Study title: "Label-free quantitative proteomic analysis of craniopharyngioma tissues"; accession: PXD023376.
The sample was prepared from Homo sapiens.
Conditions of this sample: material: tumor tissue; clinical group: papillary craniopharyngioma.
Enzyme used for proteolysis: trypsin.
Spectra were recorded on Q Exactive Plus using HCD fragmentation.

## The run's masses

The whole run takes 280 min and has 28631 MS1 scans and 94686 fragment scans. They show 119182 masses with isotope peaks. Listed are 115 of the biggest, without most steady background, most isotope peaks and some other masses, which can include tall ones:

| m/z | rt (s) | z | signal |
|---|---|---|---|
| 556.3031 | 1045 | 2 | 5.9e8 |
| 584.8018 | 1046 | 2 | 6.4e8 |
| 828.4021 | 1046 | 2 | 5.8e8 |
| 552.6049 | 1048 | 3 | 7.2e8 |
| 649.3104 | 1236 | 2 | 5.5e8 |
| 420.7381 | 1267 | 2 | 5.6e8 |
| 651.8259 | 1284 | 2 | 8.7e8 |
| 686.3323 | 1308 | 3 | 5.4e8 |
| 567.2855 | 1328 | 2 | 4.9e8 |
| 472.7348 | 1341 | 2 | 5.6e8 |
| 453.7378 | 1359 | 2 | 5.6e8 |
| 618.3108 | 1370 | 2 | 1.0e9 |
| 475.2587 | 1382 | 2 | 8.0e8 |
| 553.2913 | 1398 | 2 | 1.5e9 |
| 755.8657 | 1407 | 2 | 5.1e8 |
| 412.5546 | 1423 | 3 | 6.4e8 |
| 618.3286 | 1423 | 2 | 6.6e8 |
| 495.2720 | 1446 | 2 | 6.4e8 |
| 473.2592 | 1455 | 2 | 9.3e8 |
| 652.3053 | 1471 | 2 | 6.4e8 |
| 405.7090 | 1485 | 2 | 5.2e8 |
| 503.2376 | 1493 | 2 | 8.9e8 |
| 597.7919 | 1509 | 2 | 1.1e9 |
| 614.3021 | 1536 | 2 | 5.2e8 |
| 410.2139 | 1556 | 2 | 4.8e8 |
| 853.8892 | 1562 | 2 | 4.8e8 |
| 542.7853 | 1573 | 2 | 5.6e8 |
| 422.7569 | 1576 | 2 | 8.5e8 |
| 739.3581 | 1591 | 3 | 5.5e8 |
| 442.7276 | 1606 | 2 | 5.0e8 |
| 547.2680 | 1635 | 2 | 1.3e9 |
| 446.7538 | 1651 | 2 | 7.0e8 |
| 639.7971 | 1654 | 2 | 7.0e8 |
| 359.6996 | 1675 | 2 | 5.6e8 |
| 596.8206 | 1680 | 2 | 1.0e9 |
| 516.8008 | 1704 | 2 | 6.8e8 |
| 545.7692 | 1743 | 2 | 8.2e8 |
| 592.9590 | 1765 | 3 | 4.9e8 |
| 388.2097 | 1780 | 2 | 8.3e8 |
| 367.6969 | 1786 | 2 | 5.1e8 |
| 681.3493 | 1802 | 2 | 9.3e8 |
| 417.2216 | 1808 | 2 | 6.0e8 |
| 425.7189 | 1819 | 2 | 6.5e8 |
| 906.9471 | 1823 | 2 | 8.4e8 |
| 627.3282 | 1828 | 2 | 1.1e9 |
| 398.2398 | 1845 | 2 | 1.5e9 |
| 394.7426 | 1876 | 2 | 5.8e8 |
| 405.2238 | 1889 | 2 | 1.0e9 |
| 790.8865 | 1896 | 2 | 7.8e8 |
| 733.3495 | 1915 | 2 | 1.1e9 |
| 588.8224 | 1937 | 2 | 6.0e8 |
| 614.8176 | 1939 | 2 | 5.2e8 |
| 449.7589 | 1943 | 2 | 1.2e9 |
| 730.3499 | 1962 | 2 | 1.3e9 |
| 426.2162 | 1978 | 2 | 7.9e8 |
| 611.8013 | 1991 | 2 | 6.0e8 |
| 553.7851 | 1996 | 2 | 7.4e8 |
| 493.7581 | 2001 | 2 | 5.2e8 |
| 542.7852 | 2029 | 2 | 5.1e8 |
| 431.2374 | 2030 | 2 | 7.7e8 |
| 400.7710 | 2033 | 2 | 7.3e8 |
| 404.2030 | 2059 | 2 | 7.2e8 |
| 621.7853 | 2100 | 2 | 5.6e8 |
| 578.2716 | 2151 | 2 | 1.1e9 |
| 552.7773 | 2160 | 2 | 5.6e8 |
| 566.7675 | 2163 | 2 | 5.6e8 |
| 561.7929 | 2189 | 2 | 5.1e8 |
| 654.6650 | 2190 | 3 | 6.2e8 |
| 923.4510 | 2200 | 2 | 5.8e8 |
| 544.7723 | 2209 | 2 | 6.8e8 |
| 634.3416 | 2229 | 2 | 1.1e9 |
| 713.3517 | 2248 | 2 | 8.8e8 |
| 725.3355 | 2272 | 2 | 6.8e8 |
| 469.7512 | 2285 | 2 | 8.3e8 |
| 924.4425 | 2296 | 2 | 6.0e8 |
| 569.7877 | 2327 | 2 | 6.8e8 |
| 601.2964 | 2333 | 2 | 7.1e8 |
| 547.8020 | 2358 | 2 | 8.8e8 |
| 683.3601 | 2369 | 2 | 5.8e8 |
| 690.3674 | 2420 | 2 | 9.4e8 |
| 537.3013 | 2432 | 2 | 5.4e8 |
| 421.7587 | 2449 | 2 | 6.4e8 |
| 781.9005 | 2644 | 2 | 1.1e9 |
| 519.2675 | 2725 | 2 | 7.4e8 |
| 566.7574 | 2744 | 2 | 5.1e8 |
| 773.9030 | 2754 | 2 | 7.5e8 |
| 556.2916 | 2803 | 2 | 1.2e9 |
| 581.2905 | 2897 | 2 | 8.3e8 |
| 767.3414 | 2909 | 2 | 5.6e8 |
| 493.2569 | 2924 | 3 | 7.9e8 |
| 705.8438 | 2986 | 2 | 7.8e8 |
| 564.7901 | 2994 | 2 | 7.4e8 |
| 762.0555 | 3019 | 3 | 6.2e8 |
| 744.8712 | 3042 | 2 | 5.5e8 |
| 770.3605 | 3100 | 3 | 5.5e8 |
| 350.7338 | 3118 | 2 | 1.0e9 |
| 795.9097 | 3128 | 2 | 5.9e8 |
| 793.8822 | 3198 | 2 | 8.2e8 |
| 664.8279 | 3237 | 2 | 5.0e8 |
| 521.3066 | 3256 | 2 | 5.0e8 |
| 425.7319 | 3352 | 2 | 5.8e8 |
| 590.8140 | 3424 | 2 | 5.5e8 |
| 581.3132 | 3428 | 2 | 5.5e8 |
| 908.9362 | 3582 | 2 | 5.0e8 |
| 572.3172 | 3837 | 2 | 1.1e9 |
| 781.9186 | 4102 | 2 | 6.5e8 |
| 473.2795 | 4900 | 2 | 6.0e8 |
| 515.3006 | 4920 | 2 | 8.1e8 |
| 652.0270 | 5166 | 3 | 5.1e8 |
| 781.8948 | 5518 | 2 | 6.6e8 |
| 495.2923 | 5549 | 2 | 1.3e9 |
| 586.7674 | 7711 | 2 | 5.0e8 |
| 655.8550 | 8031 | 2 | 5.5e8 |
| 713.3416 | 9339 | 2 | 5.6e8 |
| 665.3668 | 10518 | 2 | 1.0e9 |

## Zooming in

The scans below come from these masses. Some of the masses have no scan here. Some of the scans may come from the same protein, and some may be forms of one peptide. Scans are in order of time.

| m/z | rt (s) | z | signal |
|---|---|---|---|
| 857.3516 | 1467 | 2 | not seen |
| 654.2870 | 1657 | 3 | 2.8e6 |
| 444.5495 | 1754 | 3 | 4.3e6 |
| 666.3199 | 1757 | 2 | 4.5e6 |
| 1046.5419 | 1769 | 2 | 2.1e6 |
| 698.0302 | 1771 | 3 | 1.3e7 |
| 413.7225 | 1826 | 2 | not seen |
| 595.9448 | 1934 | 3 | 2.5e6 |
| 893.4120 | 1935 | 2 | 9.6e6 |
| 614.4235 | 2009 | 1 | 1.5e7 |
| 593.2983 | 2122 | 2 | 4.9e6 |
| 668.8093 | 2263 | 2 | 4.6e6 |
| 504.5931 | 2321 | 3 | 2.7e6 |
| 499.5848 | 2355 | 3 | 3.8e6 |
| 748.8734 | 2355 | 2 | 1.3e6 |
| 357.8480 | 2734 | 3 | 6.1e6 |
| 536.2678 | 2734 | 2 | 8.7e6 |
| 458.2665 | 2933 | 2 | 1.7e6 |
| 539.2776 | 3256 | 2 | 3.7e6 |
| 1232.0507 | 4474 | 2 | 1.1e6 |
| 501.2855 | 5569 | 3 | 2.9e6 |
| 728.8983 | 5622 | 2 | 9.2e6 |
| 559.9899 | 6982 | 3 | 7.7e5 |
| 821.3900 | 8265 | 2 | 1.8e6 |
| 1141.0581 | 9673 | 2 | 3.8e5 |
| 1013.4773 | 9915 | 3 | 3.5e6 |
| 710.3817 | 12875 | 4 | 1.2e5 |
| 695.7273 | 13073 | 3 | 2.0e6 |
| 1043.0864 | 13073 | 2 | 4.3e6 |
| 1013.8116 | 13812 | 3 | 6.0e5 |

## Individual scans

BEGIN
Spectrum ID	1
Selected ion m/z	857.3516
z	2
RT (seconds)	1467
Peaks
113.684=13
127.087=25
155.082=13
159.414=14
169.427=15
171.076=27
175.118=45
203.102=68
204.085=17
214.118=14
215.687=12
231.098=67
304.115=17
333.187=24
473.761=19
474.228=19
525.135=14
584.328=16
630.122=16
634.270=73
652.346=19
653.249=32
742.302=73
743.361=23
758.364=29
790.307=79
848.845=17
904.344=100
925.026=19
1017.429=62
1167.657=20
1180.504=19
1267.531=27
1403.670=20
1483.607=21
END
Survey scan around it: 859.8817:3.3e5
Ranked matches:
#1 TETDSYLNHC[Carbamidomethyl]C[Carbamidomethyl]GTR: 99%
Protein: Transmembrane protease serine 11E (TMPRSS11E, Q9UL52)
Ions assigned: 175.118 = y1, 333.187 = y3, 653.249 = y5, 790.307 = y6, 904.344 = y7, 1017.429 = y8, 1180.504 = y9, 1267.531 = y10, 634.270 = y10++, 1483.607 = y12, 742.302 = y12++, 231.098 = b2, 203.102 = a2, 848.845 = p-NH3++, 304.115 = TDS internal

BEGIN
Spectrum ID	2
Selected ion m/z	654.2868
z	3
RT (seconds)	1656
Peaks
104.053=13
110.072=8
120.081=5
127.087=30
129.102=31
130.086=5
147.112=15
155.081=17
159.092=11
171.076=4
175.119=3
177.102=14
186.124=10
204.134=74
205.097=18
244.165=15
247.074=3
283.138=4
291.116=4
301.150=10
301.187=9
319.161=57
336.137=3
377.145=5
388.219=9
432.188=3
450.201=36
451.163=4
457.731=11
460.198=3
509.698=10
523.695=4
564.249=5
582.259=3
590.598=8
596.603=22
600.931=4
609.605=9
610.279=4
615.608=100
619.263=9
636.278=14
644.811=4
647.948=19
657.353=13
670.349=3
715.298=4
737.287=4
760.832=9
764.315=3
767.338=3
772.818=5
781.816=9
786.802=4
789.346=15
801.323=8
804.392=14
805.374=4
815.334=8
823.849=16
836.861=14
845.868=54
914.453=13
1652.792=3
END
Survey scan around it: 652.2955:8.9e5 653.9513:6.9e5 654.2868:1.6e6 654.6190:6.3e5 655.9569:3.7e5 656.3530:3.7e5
Ranked matches: no reliable match

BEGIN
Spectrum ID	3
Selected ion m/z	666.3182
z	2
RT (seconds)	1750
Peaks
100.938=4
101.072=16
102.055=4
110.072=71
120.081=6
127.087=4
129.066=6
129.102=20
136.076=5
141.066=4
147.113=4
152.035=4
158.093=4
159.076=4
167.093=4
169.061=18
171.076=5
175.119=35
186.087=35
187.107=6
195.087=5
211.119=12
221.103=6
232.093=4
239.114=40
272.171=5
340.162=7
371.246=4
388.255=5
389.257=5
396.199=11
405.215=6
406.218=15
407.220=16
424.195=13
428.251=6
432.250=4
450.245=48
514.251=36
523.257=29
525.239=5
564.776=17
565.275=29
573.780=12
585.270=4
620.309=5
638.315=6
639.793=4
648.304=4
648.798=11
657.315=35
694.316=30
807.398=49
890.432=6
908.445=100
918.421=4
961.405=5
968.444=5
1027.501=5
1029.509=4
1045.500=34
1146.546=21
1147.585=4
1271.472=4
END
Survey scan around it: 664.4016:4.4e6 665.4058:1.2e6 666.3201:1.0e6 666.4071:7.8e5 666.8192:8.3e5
Ranked matches:
#1 GQTHTLEDFQR: 99%
Protein: 3-hydroxyacyl-CoA dehydrogenase type-2 (HSD17B10, Q99714)
Ions assigned: 175.119 = y1, 450.245 = y3, 565.275 = y4, 694.316 = y5, 807.398 = y6, 908.445 = y7, 1045.500 = y8, 523.257 = y8++, 1146.546 = y9, 573.780 = y9++, 186.087 = b2, 424.195 = b4, 525.239 = b5, 638.315 = b6, 890.432 = y7-H2O, 1027.501 = y8-H2O, 514.251 = y8-H2O++, 564.776 = y9-H2O++, 169.061 = b2-NH3, 620.309 = b6-H2O, 158.093 = a2, 396.199 = a4, 657.315 = p-H2O++, 211.119 = TH-CO internal, 221.103 = TH-H2O internal, 239.114 = TH internal, 340.162 = THT internal, 101.072 = Imm-Q, 102.055 = Imm-E, 110.072 = Imm-H, 120.081 = Imm-F

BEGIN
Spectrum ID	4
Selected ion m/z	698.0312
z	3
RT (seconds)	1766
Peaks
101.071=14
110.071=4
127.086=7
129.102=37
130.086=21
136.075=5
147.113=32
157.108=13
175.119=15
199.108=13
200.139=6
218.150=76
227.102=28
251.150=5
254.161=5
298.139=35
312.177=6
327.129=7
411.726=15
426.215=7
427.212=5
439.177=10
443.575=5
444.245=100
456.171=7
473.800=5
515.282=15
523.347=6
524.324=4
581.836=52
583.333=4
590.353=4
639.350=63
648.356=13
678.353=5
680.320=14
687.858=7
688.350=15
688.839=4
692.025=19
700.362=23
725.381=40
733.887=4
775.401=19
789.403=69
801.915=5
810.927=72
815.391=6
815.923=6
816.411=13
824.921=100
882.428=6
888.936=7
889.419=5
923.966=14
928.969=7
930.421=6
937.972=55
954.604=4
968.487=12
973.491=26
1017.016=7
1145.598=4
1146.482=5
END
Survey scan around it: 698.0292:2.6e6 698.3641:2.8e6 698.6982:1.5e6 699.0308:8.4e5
Ranked matches:
#1 RPLRPQVVTDDDGQAPEAK: 99%
Protein: Adipocyte plasma membrane-associated protein (APMAP, Q9HDC9)
Ions assigned: 147.113 = y1, 218.150 = y2, 444.245 = y4, 515.282 = y5, 700.362 = y7, 815.391 = y8, 930.421 = y9, 1146.482 = y11, 968.487 = y18++, 254.161 = b2, 523.347 = b4, 473.800 = b8++, 524.324 = b9++, 581.836 = b10++, 639.350 = b11++, 725.381 = b13++, 789.403 = b14++, 824.921 = b15++, 937.972 = b17++, 973.491 = b18++, 129.102 = y1-H2O, 130.086 = y1-NH3, 200.139 = y2-H2O, 427.212 = y4-NH3, 175.119 = b3-H2O++, 687.858 = b12-H2O++, 688.350 = b12-NH3++, 815.923 = b15-H2O++, 816.411 = b15-NH3++, 928.969 = b17-H2O++, 692.025 = p-H2O+++, 199.108 = PE-CO internal, 227.102 = PE internal, 298.139 = APE internal, 101.071 = Imm-Q

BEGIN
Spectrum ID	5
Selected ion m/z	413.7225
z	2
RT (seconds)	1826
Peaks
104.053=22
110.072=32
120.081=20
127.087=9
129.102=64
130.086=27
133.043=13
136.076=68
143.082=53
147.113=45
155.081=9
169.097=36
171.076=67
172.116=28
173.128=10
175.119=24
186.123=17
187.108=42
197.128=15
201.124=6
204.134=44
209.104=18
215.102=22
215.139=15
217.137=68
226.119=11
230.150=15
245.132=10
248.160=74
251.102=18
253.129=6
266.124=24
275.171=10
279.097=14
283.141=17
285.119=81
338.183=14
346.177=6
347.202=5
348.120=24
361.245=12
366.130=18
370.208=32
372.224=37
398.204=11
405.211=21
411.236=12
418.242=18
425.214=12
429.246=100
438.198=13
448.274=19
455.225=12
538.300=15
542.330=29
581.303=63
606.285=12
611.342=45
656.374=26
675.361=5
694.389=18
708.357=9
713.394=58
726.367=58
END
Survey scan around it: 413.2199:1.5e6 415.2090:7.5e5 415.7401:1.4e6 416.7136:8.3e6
Ranked matches:
#1 VDYSITK at M+1: 90%
Ions assigned: 147.113 = y1, 248.160 = y2, 361.245 = y3, 448.274 = y4, 611.342 = y5, 726.367 = y6, 215.102 = b2, 129.102 = y1-H2O, 130.086 = y1-NH3, 230.150 = y2-H2O, 708.357 = y6-H2O, 187.108 = a2, 348.120 = DYS-H2O internal, 366.130 = DYS internal, 136.076 = Imm-Y
Another precursor seems to contribute: KGPDGPQK, 2+, precursor 413.72. Ions: 186.123 = b2, 275.171 = y2, 372.224 = y3, 398.204 = b4, 429.246 = y4, 455.225 = b5

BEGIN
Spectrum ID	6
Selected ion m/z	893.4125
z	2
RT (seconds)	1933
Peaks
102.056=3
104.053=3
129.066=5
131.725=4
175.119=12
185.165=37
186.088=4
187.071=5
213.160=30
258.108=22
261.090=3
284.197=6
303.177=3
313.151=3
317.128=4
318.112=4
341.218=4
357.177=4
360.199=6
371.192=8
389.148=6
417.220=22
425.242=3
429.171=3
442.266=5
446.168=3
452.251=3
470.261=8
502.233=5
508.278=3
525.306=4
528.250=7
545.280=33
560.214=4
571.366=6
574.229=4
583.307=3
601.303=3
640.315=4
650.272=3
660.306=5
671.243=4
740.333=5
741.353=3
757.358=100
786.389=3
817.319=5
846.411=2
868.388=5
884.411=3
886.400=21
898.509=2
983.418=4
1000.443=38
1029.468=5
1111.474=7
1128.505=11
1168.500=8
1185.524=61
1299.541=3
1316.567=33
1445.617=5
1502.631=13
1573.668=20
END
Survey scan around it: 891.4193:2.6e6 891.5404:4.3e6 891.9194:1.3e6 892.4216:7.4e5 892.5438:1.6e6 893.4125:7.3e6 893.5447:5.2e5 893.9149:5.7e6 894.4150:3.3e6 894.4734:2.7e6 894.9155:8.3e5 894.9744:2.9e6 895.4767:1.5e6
Ranked matches:
#1 LVAGEMGQNEPDQGGQR: 99%
Protein: 3-hydroxyacyl-CoA dehydrogenase type-2 (HSD17B10, Q99714)
Ions assigned: 175.119 = y1, 303.177 = y2, 360.199 = y3, 417.220 = y4, 545.280 = y5, 660.306 = y6, 757.358 = y7, 886.400 = y8, 1000.443 = y9, 1128.505 = y10, 1185.524 = y11, 1316.567 = y12, 1445.617 = y13, 1502.631 = y14, 1573.668 = y15, 213.160 = b2, 284.197 = b3, 341.218 = b4, 470.261 = b5, 601.303 = b6, 786.389 = b8, 1029.468 = b10, 528.250 = y5-NH3, 740.333 = y7-NH3, 868.388 = y8-H2O, 983.418 = y9-NH3, 1111.474 = y10-NH3, 1168.500 = y11-NH3, 1299.541 = y12-NH3, 650.272 = y12-NH3++, 452.251 = b5-H2O, 640.315 = b7-H2O, 185.165 = a2, 442.266 = a5, 884.411 = p-H2O++, 129.066 = AG internal, 186.088 = GQ internal, 187.071 = GE internal, 258.108 = AGE internal, 261.090 = EM internal, 317.128 = MGQ internal, 318.112 = GEM internal, 357.177 = VAGE internal, 389.148 = AGEM internal, 429.171 = GQNE internal, 446.168 = EMGQ internal, 102.056 = Imm-E, 104.053 = Imm-M

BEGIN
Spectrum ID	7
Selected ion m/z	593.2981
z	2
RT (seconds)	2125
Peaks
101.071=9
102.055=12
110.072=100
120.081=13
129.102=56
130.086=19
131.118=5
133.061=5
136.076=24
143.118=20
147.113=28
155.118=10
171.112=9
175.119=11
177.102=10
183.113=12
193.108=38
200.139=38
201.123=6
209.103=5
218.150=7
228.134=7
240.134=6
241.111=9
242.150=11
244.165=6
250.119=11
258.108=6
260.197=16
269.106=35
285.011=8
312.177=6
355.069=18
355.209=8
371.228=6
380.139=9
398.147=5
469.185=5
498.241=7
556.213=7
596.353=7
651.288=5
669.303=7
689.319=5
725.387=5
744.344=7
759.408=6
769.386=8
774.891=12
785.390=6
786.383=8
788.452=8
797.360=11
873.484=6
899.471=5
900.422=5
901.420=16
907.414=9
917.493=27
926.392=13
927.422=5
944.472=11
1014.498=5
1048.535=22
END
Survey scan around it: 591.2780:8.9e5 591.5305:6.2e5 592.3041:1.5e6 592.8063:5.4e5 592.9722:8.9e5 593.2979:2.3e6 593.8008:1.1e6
Ranked matches:
#1 HMEASLQELK: 99%
Protein: Insulin-like growth factor-binding protein 5 (IGFBP5, P24593)
Ions assigned: 147.113 = y1, 260.197 = y2, 788.452 = y7, 917.493 = y8, 1048.535 = y9, 269.106 = b2, 398.147 = b3, 469.185 = b4, 556.213 = b5, 669.303 = b6, 797.360 = b7, 129.102 = y1-H2O, 130.086 = y1-NH3, 371.228 = y3-H2O, 380.139 = b3-H2O, 651.288 = b6-H2O, 241.111 = a2, 183.113 = SL-H2O internal, 201.123 = SL internal, 242.150 = LQ internal, 258.108 = QE internal, 101.071 = Imm-Q, 102.055 = Imm-E, 110.072 = Imm-H

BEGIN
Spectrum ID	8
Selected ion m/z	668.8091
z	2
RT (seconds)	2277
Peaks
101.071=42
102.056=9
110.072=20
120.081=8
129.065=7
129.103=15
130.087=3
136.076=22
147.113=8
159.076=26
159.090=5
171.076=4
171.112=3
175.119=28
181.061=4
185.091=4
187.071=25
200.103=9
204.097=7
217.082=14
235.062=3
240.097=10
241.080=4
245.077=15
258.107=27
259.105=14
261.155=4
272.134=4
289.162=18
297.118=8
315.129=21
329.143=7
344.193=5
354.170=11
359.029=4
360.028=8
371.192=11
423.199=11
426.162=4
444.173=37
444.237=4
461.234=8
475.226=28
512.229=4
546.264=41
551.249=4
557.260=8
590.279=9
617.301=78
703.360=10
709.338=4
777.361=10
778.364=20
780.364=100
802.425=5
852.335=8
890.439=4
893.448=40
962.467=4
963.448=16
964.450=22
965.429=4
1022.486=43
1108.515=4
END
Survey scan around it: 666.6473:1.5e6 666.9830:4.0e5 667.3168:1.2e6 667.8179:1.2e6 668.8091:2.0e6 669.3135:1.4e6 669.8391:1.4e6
Ranked matches:
#1 DAQELYAAGENR: 99%
Protein: Annexin A11 (ANXA11, P50995)
Ions assigned: 175.119 = y1, 289.162 = y2, 475.226 = y4, 546.264 = y5, 617.301 = y6, 780.364 = y7, 893.448 = y8, 1022.486 = y9, 187.071 = b2, 315.129 = b3, 444.173 = b4, 557.260 = b5, 272.134 = y2-NH3, 297.118 = b3-H2O, 426.162 = b4-H2O, 159.076 = a2, 129.065 = AG internal, 200.103 = AQ internal, 240.097 = QE-H2O internal, 258.107 = QE internal, 329.143 = AQE internal, 371.192 = QEL internal, 101.071 = Imm-Q, 102.056 = Imm-E, 136.076 = Imm-Y

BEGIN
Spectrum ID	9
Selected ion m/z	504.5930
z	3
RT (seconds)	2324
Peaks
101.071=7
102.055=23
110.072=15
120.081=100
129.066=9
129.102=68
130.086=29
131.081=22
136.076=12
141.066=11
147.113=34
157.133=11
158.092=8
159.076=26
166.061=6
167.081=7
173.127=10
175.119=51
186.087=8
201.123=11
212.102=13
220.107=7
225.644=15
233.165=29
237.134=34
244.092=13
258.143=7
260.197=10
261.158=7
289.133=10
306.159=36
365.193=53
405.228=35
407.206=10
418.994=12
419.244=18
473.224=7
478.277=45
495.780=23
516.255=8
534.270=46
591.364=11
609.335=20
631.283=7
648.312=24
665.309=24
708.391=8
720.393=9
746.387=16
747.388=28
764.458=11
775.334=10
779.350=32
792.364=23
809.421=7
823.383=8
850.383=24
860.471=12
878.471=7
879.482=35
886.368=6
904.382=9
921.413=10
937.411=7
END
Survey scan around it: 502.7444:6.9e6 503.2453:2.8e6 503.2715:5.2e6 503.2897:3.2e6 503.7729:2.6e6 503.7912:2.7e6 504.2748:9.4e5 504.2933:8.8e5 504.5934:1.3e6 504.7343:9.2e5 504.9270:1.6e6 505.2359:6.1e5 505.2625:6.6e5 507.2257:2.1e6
Ranked matches:
#1 VHQILEGSNEVMR: 99%
Protein: Isobutyryl-CoA dehydrogenase, mitochondrial (ACAD8, Q9UKU7)
Ions assigned: 175.119 = y1, 306.159 = y2, 405.228 = y3, 534.270 = y4, 648.312 = y5, 792.364 = y7, 921.413 = y8, 237.134 = b2, 365.193 = b3, 478.277 = b4, 591.364 = b5, 158.092 = y1-NH3, 289.133 = y2-NH3, 516.255 = y4-H2O, 631.283 = y5-NH3, 775.334 = y7-NH3, 904.382 = y8-NH3, 101.071 = Imm-Q, 102.055 = Imm-E, 110.072 = Imm-H

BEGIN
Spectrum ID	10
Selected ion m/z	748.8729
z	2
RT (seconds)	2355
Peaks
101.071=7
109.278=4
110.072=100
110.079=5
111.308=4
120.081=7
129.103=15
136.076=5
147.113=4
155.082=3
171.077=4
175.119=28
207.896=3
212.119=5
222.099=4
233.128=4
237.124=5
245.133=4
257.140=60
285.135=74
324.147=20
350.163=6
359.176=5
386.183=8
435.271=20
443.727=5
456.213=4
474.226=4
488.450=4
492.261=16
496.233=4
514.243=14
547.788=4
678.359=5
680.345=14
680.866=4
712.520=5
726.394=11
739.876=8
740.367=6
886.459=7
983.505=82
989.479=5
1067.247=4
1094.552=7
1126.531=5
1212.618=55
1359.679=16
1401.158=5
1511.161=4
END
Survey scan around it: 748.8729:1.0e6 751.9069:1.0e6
Ranked matches:
#1 HFTQPHAQDFLR: 99%
Protein: Malonate--CoA ligase ACSF3, mitochondrial (ACSF3, Q4G176)
Ions assigned: 175.119 = y1, 435.271 = y3, 678.359 = y5, 886.459 = y7, 443.727 = y7++, 983.505 = y8, 492.261 = y8++, 1212.618 = y10, 1359.679 = y11, 680.345 = y11++, 285.135 = b2, 386.183 = b3, 514.243 = b4, 474.226 = b8++, 1094.552 = y9-NH3, 496.233 = b4-H2O, 257.140 = a2, 739.876 = p-H2O++, 740.367 = p-NH3++, 101.071 = Imm-Q, 110.072 = Imm-H, 120.081 = Imm-F

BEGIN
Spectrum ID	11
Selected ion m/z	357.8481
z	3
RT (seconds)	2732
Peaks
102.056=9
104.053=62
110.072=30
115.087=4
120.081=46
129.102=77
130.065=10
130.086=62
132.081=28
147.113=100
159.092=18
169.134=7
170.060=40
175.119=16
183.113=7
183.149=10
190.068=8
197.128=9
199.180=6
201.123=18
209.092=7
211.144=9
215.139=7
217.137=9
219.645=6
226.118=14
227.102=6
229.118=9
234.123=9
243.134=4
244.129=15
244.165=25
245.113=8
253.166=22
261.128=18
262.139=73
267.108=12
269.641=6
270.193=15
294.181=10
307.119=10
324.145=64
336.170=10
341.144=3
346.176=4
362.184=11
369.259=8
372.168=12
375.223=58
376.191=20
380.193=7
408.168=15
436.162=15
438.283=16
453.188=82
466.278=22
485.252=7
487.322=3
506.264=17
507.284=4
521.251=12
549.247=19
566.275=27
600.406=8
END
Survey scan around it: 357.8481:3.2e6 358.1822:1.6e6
Ranked matches:
#1 WHELMLDK: 99%
Protein: Acid ceramidase (ASAH1, Q13510)
Ions assigned: 147.113 = y1, 262.139 = y2, 375.223 = y3, 506.264 = y4, 324.145 = b2, 453.188 = b3, 566.275 = b4, 129.102 = y1-H2O, 130.086 = y1-NH3, 244.129 = y2-H2O, 245.113 = y2-NH3, 201.123 = LD-CO internal, 215.139 = EL-CO internal, 229.118 = LD internal, 243.134 = EL internal, 267.108 = HE internal, 362.184 = HEL-H2O internal, 380.193 = HEL internal, 102.056 = Imm-E, 104.053 = Imm-M, 110.072 = Imm-H, 159.092 = Imm-W

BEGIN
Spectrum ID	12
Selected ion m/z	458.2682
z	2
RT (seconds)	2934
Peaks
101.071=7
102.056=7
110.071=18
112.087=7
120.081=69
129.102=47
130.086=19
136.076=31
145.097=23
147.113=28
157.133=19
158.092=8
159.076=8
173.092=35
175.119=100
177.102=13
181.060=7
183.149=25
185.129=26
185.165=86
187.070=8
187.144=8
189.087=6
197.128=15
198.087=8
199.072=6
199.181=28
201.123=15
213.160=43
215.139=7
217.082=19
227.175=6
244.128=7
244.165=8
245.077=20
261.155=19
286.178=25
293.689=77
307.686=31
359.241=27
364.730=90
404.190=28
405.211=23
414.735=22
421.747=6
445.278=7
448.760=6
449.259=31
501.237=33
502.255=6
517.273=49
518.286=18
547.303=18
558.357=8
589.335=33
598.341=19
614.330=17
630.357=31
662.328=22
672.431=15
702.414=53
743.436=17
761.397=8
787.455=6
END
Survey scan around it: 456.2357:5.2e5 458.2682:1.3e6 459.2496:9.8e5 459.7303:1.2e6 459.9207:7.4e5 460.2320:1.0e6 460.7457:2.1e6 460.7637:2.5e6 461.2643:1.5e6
Ranked matches:
#1 TALILGGDR: 80%
#2 none of these: 20%
Protein: ATP-dependent RNA helicase DDX54 (DDX54, Q8TDD1), if the peptide is right
Ions assigned: 175.119 = y1, 404.190 = y4, 517.273 = y5, 630.357 = y6, 743.436 = y7, 173.092 = b2, 286.178 = b3, 158.092 = y1-NH3, 145.097 = a2, 449.259 = p-H2O++, 112.087 = Imm-R-NH3

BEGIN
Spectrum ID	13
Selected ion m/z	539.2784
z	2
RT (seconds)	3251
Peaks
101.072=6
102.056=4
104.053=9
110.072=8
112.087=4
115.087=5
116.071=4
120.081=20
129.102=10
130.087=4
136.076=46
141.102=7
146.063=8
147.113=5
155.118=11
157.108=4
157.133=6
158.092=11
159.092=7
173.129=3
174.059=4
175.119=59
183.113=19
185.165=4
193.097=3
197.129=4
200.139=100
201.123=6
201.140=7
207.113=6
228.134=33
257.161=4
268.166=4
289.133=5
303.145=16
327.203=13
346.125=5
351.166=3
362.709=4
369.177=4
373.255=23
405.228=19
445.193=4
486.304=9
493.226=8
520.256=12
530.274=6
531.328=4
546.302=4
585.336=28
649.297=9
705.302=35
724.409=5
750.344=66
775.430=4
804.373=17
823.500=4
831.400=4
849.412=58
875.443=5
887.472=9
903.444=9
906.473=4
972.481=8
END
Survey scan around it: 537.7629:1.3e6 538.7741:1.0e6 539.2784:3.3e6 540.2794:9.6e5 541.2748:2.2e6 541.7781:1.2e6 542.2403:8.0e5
Ranked matches:
#1 [Acetyl]-MYRPDVVR: 99%
Protein: Transmembrane protease serine 11E (TMPRSS11E, Q9UL52)
Ions assigned: 175.119 = y1, 373.255 = y3, 585.336 = y5, 174.059 = b1, 493.226 = b3, 705.302 = b5, 804.373 = b6, 903.444 = b7, 157.108 = y1-H2O, 158.092 = y1-NH3, 257.161 = y2-NH3, 724.409 = y6-NH3, 362.709 = y6-NH3++, 887.472 = y7-NH3, 146.063 = a1, 875.443 = a7, 530.274 = p-H2O++, 104.053 = Imm-M, 112.087 = Imm-R-NH3, 136.076 = Imm-Y

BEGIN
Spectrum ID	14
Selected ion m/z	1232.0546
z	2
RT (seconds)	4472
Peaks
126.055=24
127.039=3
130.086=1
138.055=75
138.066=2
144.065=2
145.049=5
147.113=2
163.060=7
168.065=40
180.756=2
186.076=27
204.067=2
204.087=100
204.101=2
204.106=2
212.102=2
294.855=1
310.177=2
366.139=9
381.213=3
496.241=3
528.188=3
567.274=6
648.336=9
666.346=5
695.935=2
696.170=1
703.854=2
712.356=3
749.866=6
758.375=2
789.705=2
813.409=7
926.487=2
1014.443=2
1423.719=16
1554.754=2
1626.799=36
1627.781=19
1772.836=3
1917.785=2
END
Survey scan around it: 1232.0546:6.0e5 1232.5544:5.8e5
Ranked matches:
#1 AGPN[Glycan:HexNAc2Hex3Fuc1]GTLFVADAYK at M+1: 90%
Protein: Adipocyte plasma membrane-associated protein (APMAP, Q9HDC9)
Ions assigned: 147.113 = y1, 310.177 = y2, 381.213 = y3, 496.241 = y4, 567.274 = y5, 666.346 = y6, 813.409 = y7, 926.487 = y8, 648.336 = y12++, 758.375 = b8, 130.086 = y1-NH3, 138.055 = HexNAc fragment oxonium, 144.065 = HexNAc fragment oxonium, 168.065 = HexNAc-2H2O oxonium, 186.076 = HexNAc-H2O oxonium, 204.087 = HexNAc oxonium, 366.139 = HexHexNAc oxonium, 528.188 = Hex2HexNAc oxonium, 712.356 = Y0++, 1423.719 = Y0, 1626.799 = Y1, 212.102 = PN internal

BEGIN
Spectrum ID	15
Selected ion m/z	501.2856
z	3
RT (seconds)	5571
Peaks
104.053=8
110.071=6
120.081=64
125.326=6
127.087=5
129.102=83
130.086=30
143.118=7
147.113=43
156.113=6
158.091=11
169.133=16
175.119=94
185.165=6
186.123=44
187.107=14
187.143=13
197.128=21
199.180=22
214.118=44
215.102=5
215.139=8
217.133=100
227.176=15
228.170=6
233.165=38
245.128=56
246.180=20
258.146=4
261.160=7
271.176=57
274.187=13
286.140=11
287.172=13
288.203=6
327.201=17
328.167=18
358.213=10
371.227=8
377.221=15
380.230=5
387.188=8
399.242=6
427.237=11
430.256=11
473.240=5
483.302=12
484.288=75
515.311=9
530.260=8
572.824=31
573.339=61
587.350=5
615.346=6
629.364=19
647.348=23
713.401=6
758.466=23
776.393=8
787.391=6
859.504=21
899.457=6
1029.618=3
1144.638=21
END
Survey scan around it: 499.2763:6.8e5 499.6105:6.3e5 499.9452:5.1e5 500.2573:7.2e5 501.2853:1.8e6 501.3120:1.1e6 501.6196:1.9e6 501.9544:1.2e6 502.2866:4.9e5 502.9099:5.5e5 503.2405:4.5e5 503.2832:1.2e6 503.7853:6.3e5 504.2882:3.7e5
Ranked matches:
#1 WTELLSKAAARQK: 90%
Protein: Microtubule-actin cross-linking factor 1, isoforms 1/2/3/4/5 (MACF1, Q9UPN3)
Ions assigned: 147.113 = y1, 573.339 = y5, 287.172 = y5++, 859.504 = y8, 430.256 = y8++, 530.260 = b4, 129.102 = y1-H2O, 130.086 = y1-NH3, 258.146 = y2-NH3

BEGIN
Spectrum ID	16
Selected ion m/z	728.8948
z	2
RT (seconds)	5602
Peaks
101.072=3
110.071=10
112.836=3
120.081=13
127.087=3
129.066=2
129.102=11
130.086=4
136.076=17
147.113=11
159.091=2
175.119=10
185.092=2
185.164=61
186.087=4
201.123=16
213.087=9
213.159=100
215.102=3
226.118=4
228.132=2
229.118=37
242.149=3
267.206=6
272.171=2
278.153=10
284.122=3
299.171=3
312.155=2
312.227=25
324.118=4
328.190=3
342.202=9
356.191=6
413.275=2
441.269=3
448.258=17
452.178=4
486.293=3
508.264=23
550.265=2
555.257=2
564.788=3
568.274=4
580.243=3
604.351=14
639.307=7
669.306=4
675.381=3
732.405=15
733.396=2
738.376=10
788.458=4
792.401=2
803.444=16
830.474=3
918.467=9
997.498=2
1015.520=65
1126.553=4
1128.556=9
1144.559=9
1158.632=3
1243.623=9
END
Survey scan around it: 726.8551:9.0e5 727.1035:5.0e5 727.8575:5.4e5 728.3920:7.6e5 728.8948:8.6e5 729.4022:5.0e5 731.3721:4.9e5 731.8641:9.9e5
Ranked matches: no reliable match

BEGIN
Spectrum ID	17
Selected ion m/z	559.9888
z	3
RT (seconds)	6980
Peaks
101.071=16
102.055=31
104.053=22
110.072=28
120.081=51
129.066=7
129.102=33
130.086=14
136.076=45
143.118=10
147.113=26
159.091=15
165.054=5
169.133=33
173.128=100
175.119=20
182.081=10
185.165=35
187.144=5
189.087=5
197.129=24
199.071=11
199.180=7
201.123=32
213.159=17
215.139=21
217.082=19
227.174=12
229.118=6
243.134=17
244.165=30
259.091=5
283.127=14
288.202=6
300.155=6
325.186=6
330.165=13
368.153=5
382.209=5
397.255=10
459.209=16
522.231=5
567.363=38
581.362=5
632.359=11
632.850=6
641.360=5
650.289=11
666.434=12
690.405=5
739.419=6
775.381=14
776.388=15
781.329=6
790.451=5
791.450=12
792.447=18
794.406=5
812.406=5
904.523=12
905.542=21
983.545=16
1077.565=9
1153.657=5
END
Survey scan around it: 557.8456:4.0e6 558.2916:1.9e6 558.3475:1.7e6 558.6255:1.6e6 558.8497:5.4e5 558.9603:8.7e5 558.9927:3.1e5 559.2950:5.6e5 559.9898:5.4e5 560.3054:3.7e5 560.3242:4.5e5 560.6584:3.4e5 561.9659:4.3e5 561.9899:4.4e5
Ranked matches:
#1 SLPVQGLSETVGILHK: 99%
Protein: GRAM domain-containing protein 2B (GRAMD2B, Q96HH9)
Ions assigned: 147.113 = y1, 397.255 = y3, 567.363 = y5, 666.434 = y6, 983.545 = y9, 1153.657 = y11, 641.360 = y12++, 739.419 = y14++, 201.123 = b2, 129.102 = y1-H2O, 130.086 = y1-NH3, 632.359 = y12-H2O++, 632.850 = y12-NH3++, 173.128 = a2, 325.186 = PVQ internal, 330.165 = LSE internal, 382.209 = PVQG internal, 101.071 = Imm-Q, 102.055 = Imm-E, 110.072 = Imm-H

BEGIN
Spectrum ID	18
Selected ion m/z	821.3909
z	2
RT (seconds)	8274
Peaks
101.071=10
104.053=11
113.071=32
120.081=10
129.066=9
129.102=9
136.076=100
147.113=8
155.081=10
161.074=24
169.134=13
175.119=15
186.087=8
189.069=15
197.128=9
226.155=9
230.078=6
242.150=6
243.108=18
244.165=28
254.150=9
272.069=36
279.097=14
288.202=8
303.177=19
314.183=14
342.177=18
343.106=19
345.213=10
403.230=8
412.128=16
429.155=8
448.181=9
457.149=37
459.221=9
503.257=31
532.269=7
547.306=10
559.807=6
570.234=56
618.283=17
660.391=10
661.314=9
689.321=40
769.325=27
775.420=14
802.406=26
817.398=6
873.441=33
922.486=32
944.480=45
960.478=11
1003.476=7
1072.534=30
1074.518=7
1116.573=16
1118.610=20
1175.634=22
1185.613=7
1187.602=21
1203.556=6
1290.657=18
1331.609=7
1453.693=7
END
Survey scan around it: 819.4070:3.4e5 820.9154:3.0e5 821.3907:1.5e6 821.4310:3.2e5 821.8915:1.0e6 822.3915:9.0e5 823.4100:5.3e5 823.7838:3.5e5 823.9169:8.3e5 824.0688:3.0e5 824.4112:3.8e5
Ranked matches:
#1 GMYDGPVFDLTTTPK: 85%
#2 none of these: 15%
Ions assigned: 147.113 = y1, 244.165 = y2, 345.213 = y3, 547.306 = y5, 660.391 = y6, 775.420 = y7, 922.486 = y8, 1118.610 = y10, 559.807 = y10++, 1175.634 = y11, 1290.657 = y12, 189.069 = b2, 129.102 = y1-H2O, 226.155 = y2-H2O, 161.074 = a2, 254.150 = GPV internal, 459.221 = PVFD internal, 104.053 = Imm-M, 120.081 = Imm-F, 136.076 = Imm-Y

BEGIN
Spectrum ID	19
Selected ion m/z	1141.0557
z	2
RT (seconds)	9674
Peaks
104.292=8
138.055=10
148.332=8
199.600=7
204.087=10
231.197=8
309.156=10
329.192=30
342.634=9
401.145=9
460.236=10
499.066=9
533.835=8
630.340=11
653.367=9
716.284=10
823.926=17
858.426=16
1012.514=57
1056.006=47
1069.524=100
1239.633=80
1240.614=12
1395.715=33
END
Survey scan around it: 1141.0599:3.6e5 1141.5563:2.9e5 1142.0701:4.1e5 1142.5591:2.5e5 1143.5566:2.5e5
Ranked matches:
#1 VC[Carbamidomethyl]PGPGC[Carbamidomethyl]LIRRGNADTPEGPR at M+2: 30%
#2 TIGSTYMAASGLNDSTYDKVGK at M+2: 20%
#3 none of these: 50%
Ions assigned (top candidate): 329.192 = y3

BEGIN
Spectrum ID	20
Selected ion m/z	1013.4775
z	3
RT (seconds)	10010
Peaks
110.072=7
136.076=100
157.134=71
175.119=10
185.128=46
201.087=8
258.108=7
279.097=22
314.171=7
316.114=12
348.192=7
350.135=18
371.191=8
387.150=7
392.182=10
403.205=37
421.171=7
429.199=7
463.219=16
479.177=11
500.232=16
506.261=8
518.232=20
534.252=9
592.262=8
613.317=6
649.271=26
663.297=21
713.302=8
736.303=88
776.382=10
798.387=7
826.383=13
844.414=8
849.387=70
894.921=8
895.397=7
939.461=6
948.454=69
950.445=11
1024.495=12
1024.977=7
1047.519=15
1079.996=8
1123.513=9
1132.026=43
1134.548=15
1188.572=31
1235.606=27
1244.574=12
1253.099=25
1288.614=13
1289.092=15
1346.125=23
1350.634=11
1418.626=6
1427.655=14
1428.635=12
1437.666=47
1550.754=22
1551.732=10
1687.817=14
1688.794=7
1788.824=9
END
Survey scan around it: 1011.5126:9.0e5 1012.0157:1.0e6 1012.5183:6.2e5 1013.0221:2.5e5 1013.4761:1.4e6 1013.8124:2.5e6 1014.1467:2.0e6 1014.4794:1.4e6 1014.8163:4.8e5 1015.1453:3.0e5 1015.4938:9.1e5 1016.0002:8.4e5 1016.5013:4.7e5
Ranked matches:
#1 ALYDAELSQMQTHISDTSVVLSMDNNR: 99%
Protein: Keratin, type II cytoskeletal 6A (KRT6A, P02538) (or a close relative)
Ions assigned: 175.119 = y1, 403.205 = y3, 518.232 = y4, 649.271 = y5, 736.303 = y6, 849.387 = y7, 948.454 = y8, 1047.519 = y9, 1134.548 = y10, 1235.606 = y11, 1350.634 = y12, 1437.666 = y13, 1550.754 = y14, 1687.817 = y15, 844.414 = y15++, 894.921 = y16++, 1132.026 = y20++, 1188.572 = y21++, 1253.099 = y22++, 1288.614 = y23++, 1346.125 = y24++, 1427.655 = y25++, 185.128 = b2, 348.192 = b3, 463.219 = b4, 534.252 = b5, 663.297 = b6, 776.382 = b7, 1688.794 = b15, 950.445 = y17-NH3++, 1079.996 = y19-NH3++, 1123.513 = y20-NH3++, 1244.574 = y22-NH3++, 157.134 = a2, 506.261 = a5, 201.087 = AE internal, 279.097 = YD internal, 314.171 = AEL internal, 316.114 = DAE internal, 350.135 = YDA internal, 392.182 = LYD internal, 429.199 = DAEL internal, 479.177 = YDAE internal, 110.072 = Imm-H, 136.076 = Imm-Y

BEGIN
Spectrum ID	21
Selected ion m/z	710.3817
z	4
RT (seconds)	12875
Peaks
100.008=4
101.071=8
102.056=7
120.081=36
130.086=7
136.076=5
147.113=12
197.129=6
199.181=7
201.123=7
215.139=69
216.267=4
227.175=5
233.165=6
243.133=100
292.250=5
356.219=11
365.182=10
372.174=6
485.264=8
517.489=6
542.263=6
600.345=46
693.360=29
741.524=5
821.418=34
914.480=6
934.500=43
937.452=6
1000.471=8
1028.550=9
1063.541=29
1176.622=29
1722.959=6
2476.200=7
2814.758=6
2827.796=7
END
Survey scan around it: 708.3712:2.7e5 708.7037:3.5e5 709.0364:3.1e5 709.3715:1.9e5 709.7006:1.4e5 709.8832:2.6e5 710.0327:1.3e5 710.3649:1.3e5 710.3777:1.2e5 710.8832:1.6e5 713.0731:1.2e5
Ranked matches:
#1 SEVTDLRRAFQNLEIELQSQLAM[Oxidation]K at M+3: 80%
#2 SEVTDLRRAFQN[Deamidated]LEIELQSQLAM[Oxidation]K at M+2: 5%
Protein: Keratin, type I cytoskeletal 12 (KRT12, Q99456) (or a close relative)
Ions assigned (top candidate): 147.113 = y1, 365.182 = y3, 693.360 = y6, 821.418 = y7, 934.500 = y8, 1063.541 = y9, 1176.622 = y10, 1028.550 = b9, 130.086 = y1-NH3, 356.219 = LEI internal, 372.174 = EIE internal, 101.071 = Imm-Q, 102.056 = Imm-E, 120.081 = Imm-F

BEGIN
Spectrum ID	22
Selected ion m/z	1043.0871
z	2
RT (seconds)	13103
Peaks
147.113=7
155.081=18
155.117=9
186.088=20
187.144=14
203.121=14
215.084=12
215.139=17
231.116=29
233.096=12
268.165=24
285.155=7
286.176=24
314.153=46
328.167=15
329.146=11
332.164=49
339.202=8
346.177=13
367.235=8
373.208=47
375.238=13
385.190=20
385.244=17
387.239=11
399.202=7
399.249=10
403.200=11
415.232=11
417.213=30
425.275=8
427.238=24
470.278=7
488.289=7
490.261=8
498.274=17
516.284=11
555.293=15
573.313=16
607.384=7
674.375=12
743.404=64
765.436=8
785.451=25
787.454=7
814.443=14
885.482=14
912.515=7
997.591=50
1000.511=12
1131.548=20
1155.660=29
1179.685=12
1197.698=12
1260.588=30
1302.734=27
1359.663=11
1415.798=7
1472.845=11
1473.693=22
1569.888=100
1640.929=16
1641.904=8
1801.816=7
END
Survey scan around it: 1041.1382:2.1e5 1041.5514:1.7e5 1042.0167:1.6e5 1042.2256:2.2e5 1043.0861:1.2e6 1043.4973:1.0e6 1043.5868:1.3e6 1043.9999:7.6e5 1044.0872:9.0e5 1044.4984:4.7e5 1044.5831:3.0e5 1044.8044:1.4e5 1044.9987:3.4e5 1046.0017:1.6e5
Ranked matches:
#1 VMTIAPGLFGTPLLTSLPEK: 99%
Protein: 3-hydroxyacyl-CoA dehydrogenase type-2 (HSD17B10, Q99714)
Ions assigned: 147.113 = y1, 373.208 = y3, 674.375 = y6, 787.454 = y7, 997.591 = y9, 1155.660 = y11, 1302.734 = y12, 1472.845 = y14, 1569.888 = y15, 785.451 = y15++, 1640.929 = y16, 231.116 = b2, 332.164 = b3, 516.284 = b5, 314.153 = b3-H2O, 427.238 = b4-H2O, 498.274 = b5-H2O, 765.436 = b8-H2O, 203.121 = a2, 488.289 = a5, 155.081 = PG internal, 187.144 = TI-CO internal, 215.084 = MT-H2O internal, 215.139 = TI internal, 233.096 = MT internal, 268.165 = PGL internal, 286.176 = TIA internal, 328.167 = MTI-H2O internal, 339.202 = IAPG internal, 346.177 = MTI internal, 403.200 = FGTP internal, 415.232 = PGLF internal, 417.213 = MTIA internal, 425.275 = TPLL internal
Another precursor seems to contribute: GQVGGDVNVEMDAAPGVDLSR, 2+, precursor 1043.50. Ions: 186.088 = b2, 285.155 = b3, 375.238 = y3, 490.261 = y4, 743.404 = y7, 814.443 = y8, 885.482 = y9, 1000.511 = y10, 1131.548 = y11, 1260.588 = y12, 1359.663 = y13, 1473.693 = y14

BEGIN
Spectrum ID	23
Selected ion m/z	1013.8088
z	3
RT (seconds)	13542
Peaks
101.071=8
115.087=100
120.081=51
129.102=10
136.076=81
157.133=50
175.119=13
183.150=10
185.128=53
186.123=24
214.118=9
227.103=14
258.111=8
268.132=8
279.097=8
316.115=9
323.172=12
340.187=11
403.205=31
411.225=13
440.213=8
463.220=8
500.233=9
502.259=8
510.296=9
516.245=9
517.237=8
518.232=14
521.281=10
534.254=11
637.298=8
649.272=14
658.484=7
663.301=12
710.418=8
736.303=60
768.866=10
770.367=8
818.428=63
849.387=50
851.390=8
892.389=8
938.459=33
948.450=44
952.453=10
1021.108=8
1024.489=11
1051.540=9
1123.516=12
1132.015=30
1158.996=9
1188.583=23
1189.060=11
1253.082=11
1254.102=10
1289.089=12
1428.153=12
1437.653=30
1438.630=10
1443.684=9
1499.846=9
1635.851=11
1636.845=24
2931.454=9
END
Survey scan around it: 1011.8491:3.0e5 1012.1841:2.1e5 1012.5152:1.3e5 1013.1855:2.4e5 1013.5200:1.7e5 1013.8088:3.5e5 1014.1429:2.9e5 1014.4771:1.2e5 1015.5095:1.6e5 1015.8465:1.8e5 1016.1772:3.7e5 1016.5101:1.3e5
Ranked matches:
#1 ALYDAELSQMQTHISDTSVVLSMDNNR at M+1: 85%
#2 none of these: 15%
Protein: Keratin, type II cytoskeletal 6A (KRT6A, P02538) (or a close relative)
Ions assigned: 175.119 = y1, 403.205 = y3, 518.232 = y4, 649.272 = y5, 736.303 = y6, 849.387 = y7, 948.450 = y8, 1437.653 = y13, 1024.489 = y18++, 1132.015 = y20++, 1188.583 = y21++, 1253.082 = y22++, 185.128 = b2, 463.220 = b4, 534.254 = b5, 663.301 = b6, 1123.516 = y20-NH3++, 516.245 = b5-H2O, 157.133 = a2, 279.097 = YD internal, 316.115 = DAE internal, 101.071 = Imm-Q, 136.076 = Imm-Y

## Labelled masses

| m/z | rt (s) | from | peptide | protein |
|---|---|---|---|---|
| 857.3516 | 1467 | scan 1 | TETDSYLNHC[Carbamidomethyl]C[Carbamidomethyl]GTR | TMPRSS11E |
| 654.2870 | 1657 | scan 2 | unknown | - |
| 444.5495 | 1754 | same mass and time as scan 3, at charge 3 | GQTHTLEDFQR | HSD17B10 |
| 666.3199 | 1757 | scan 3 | GQTHTLEDFQR | HSD17B10 |
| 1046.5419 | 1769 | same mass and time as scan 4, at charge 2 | RPLRPQVVTDDDGQAPEAK | APMAP |
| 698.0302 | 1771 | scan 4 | RPLRPQVVTDDDGQAPEAK | APMAP |
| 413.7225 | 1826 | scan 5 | VDYSITK at M+1 | - |
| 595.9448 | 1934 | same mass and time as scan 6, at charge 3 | LVAGEMGQNEPDQGGQR | HSD17B10 |
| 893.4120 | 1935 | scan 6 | LVAGEMGQNEPDQGGQR | HSD17B10 |
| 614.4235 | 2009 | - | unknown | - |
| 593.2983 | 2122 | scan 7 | HMEASLQELK | IGFBP5 |
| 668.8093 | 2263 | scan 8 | DAQELYAAGENR | ANXA11 |
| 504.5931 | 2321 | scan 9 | VHQILEGSNEVMR | ACAD8 |
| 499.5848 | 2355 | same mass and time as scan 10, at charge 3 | HFTQPHAQDFLR | ACSF3 |
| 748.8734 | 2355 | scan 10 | HFTQPHAQDFLR | ACSF3 |
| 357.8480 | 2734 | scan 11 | WHELMLDK | ASAH1 |
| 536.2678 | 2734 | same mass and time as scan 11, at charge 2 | WHELMLDK | ASAH1 |
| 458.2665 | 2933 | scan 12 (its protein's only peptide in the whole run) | TALILGGDR (uncertain) | DDX54, if the peptide is right (rests on one peptide) |
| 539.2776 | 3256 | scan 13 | [Acetyl]-MYRPDVVR | TMPRSS11E |
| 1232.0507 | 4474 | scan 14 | AGPN[Glycan:HexNAc2Hex3Fuc1]GTLFVADAYK at M+1 | APMAP |
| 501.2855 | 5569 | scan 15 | WTELLSKAAARQK | MACF1 |
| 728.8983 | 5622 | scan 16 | unknown | - |
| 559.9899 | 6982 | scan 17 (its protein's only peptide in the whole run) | SLPVQGLSETVGILHK | GRAMD2B (rests on one peptide) |
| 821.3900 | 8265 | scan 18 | GMYDGPVFDLTTTPK | - |
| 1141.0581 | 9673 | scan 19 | VC[Carbamidomethyl]PGPGC[Carbamidomethyl]LIRRGNADTPEGPR at M+2 (only a guess) | - |
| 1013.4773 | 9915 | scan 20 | ALYDAELSQMQTHISDTSVVLSMDNNR | KRT6A (or a close relative) |
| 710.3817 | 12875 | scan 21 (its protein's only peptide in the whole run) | SEVTDLRRAFQNLEIELQSQLAM[Oxidation]K at M+3 (uncertain) | KRT12 (or a close relative) (rests on one peptide) |
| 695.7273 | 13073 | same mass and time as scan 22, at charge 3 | VMTIAPGLFGTPLLTSLPEK | HSD17B10 |
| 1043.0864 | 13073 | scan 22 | VMTIAPGLFGTPLLTSLPEK | HSD17B10 |
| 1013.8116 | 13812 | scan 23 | ALYDAELSQMQTHISDTSVVLSMDNNR at M+1 | KRT6A (or a close relative) |

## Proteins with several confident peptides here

- Scans 1 and 13: 2 peptides of Transmembrane protease serine 11E (TMPRSS11E, Q9UL52). These scans cover residues 2-9 and 168-181 of its 423 residues.
- Scans 3, 6 and 22: 3 peptides of 3-hydroxyacyl-CoA dehydrogenase type-2 (HSD17B10, Q99714). These scans cover residues 106-116, 131-147 and 193-212 of its 261 residues.
- Scans 4 and 14: 2 peptides of Adipocyte plasma membrane-associated protein (APMAP, Q9HDC9). These scans cover residues 11-29 and 157-170 of its 416 residues.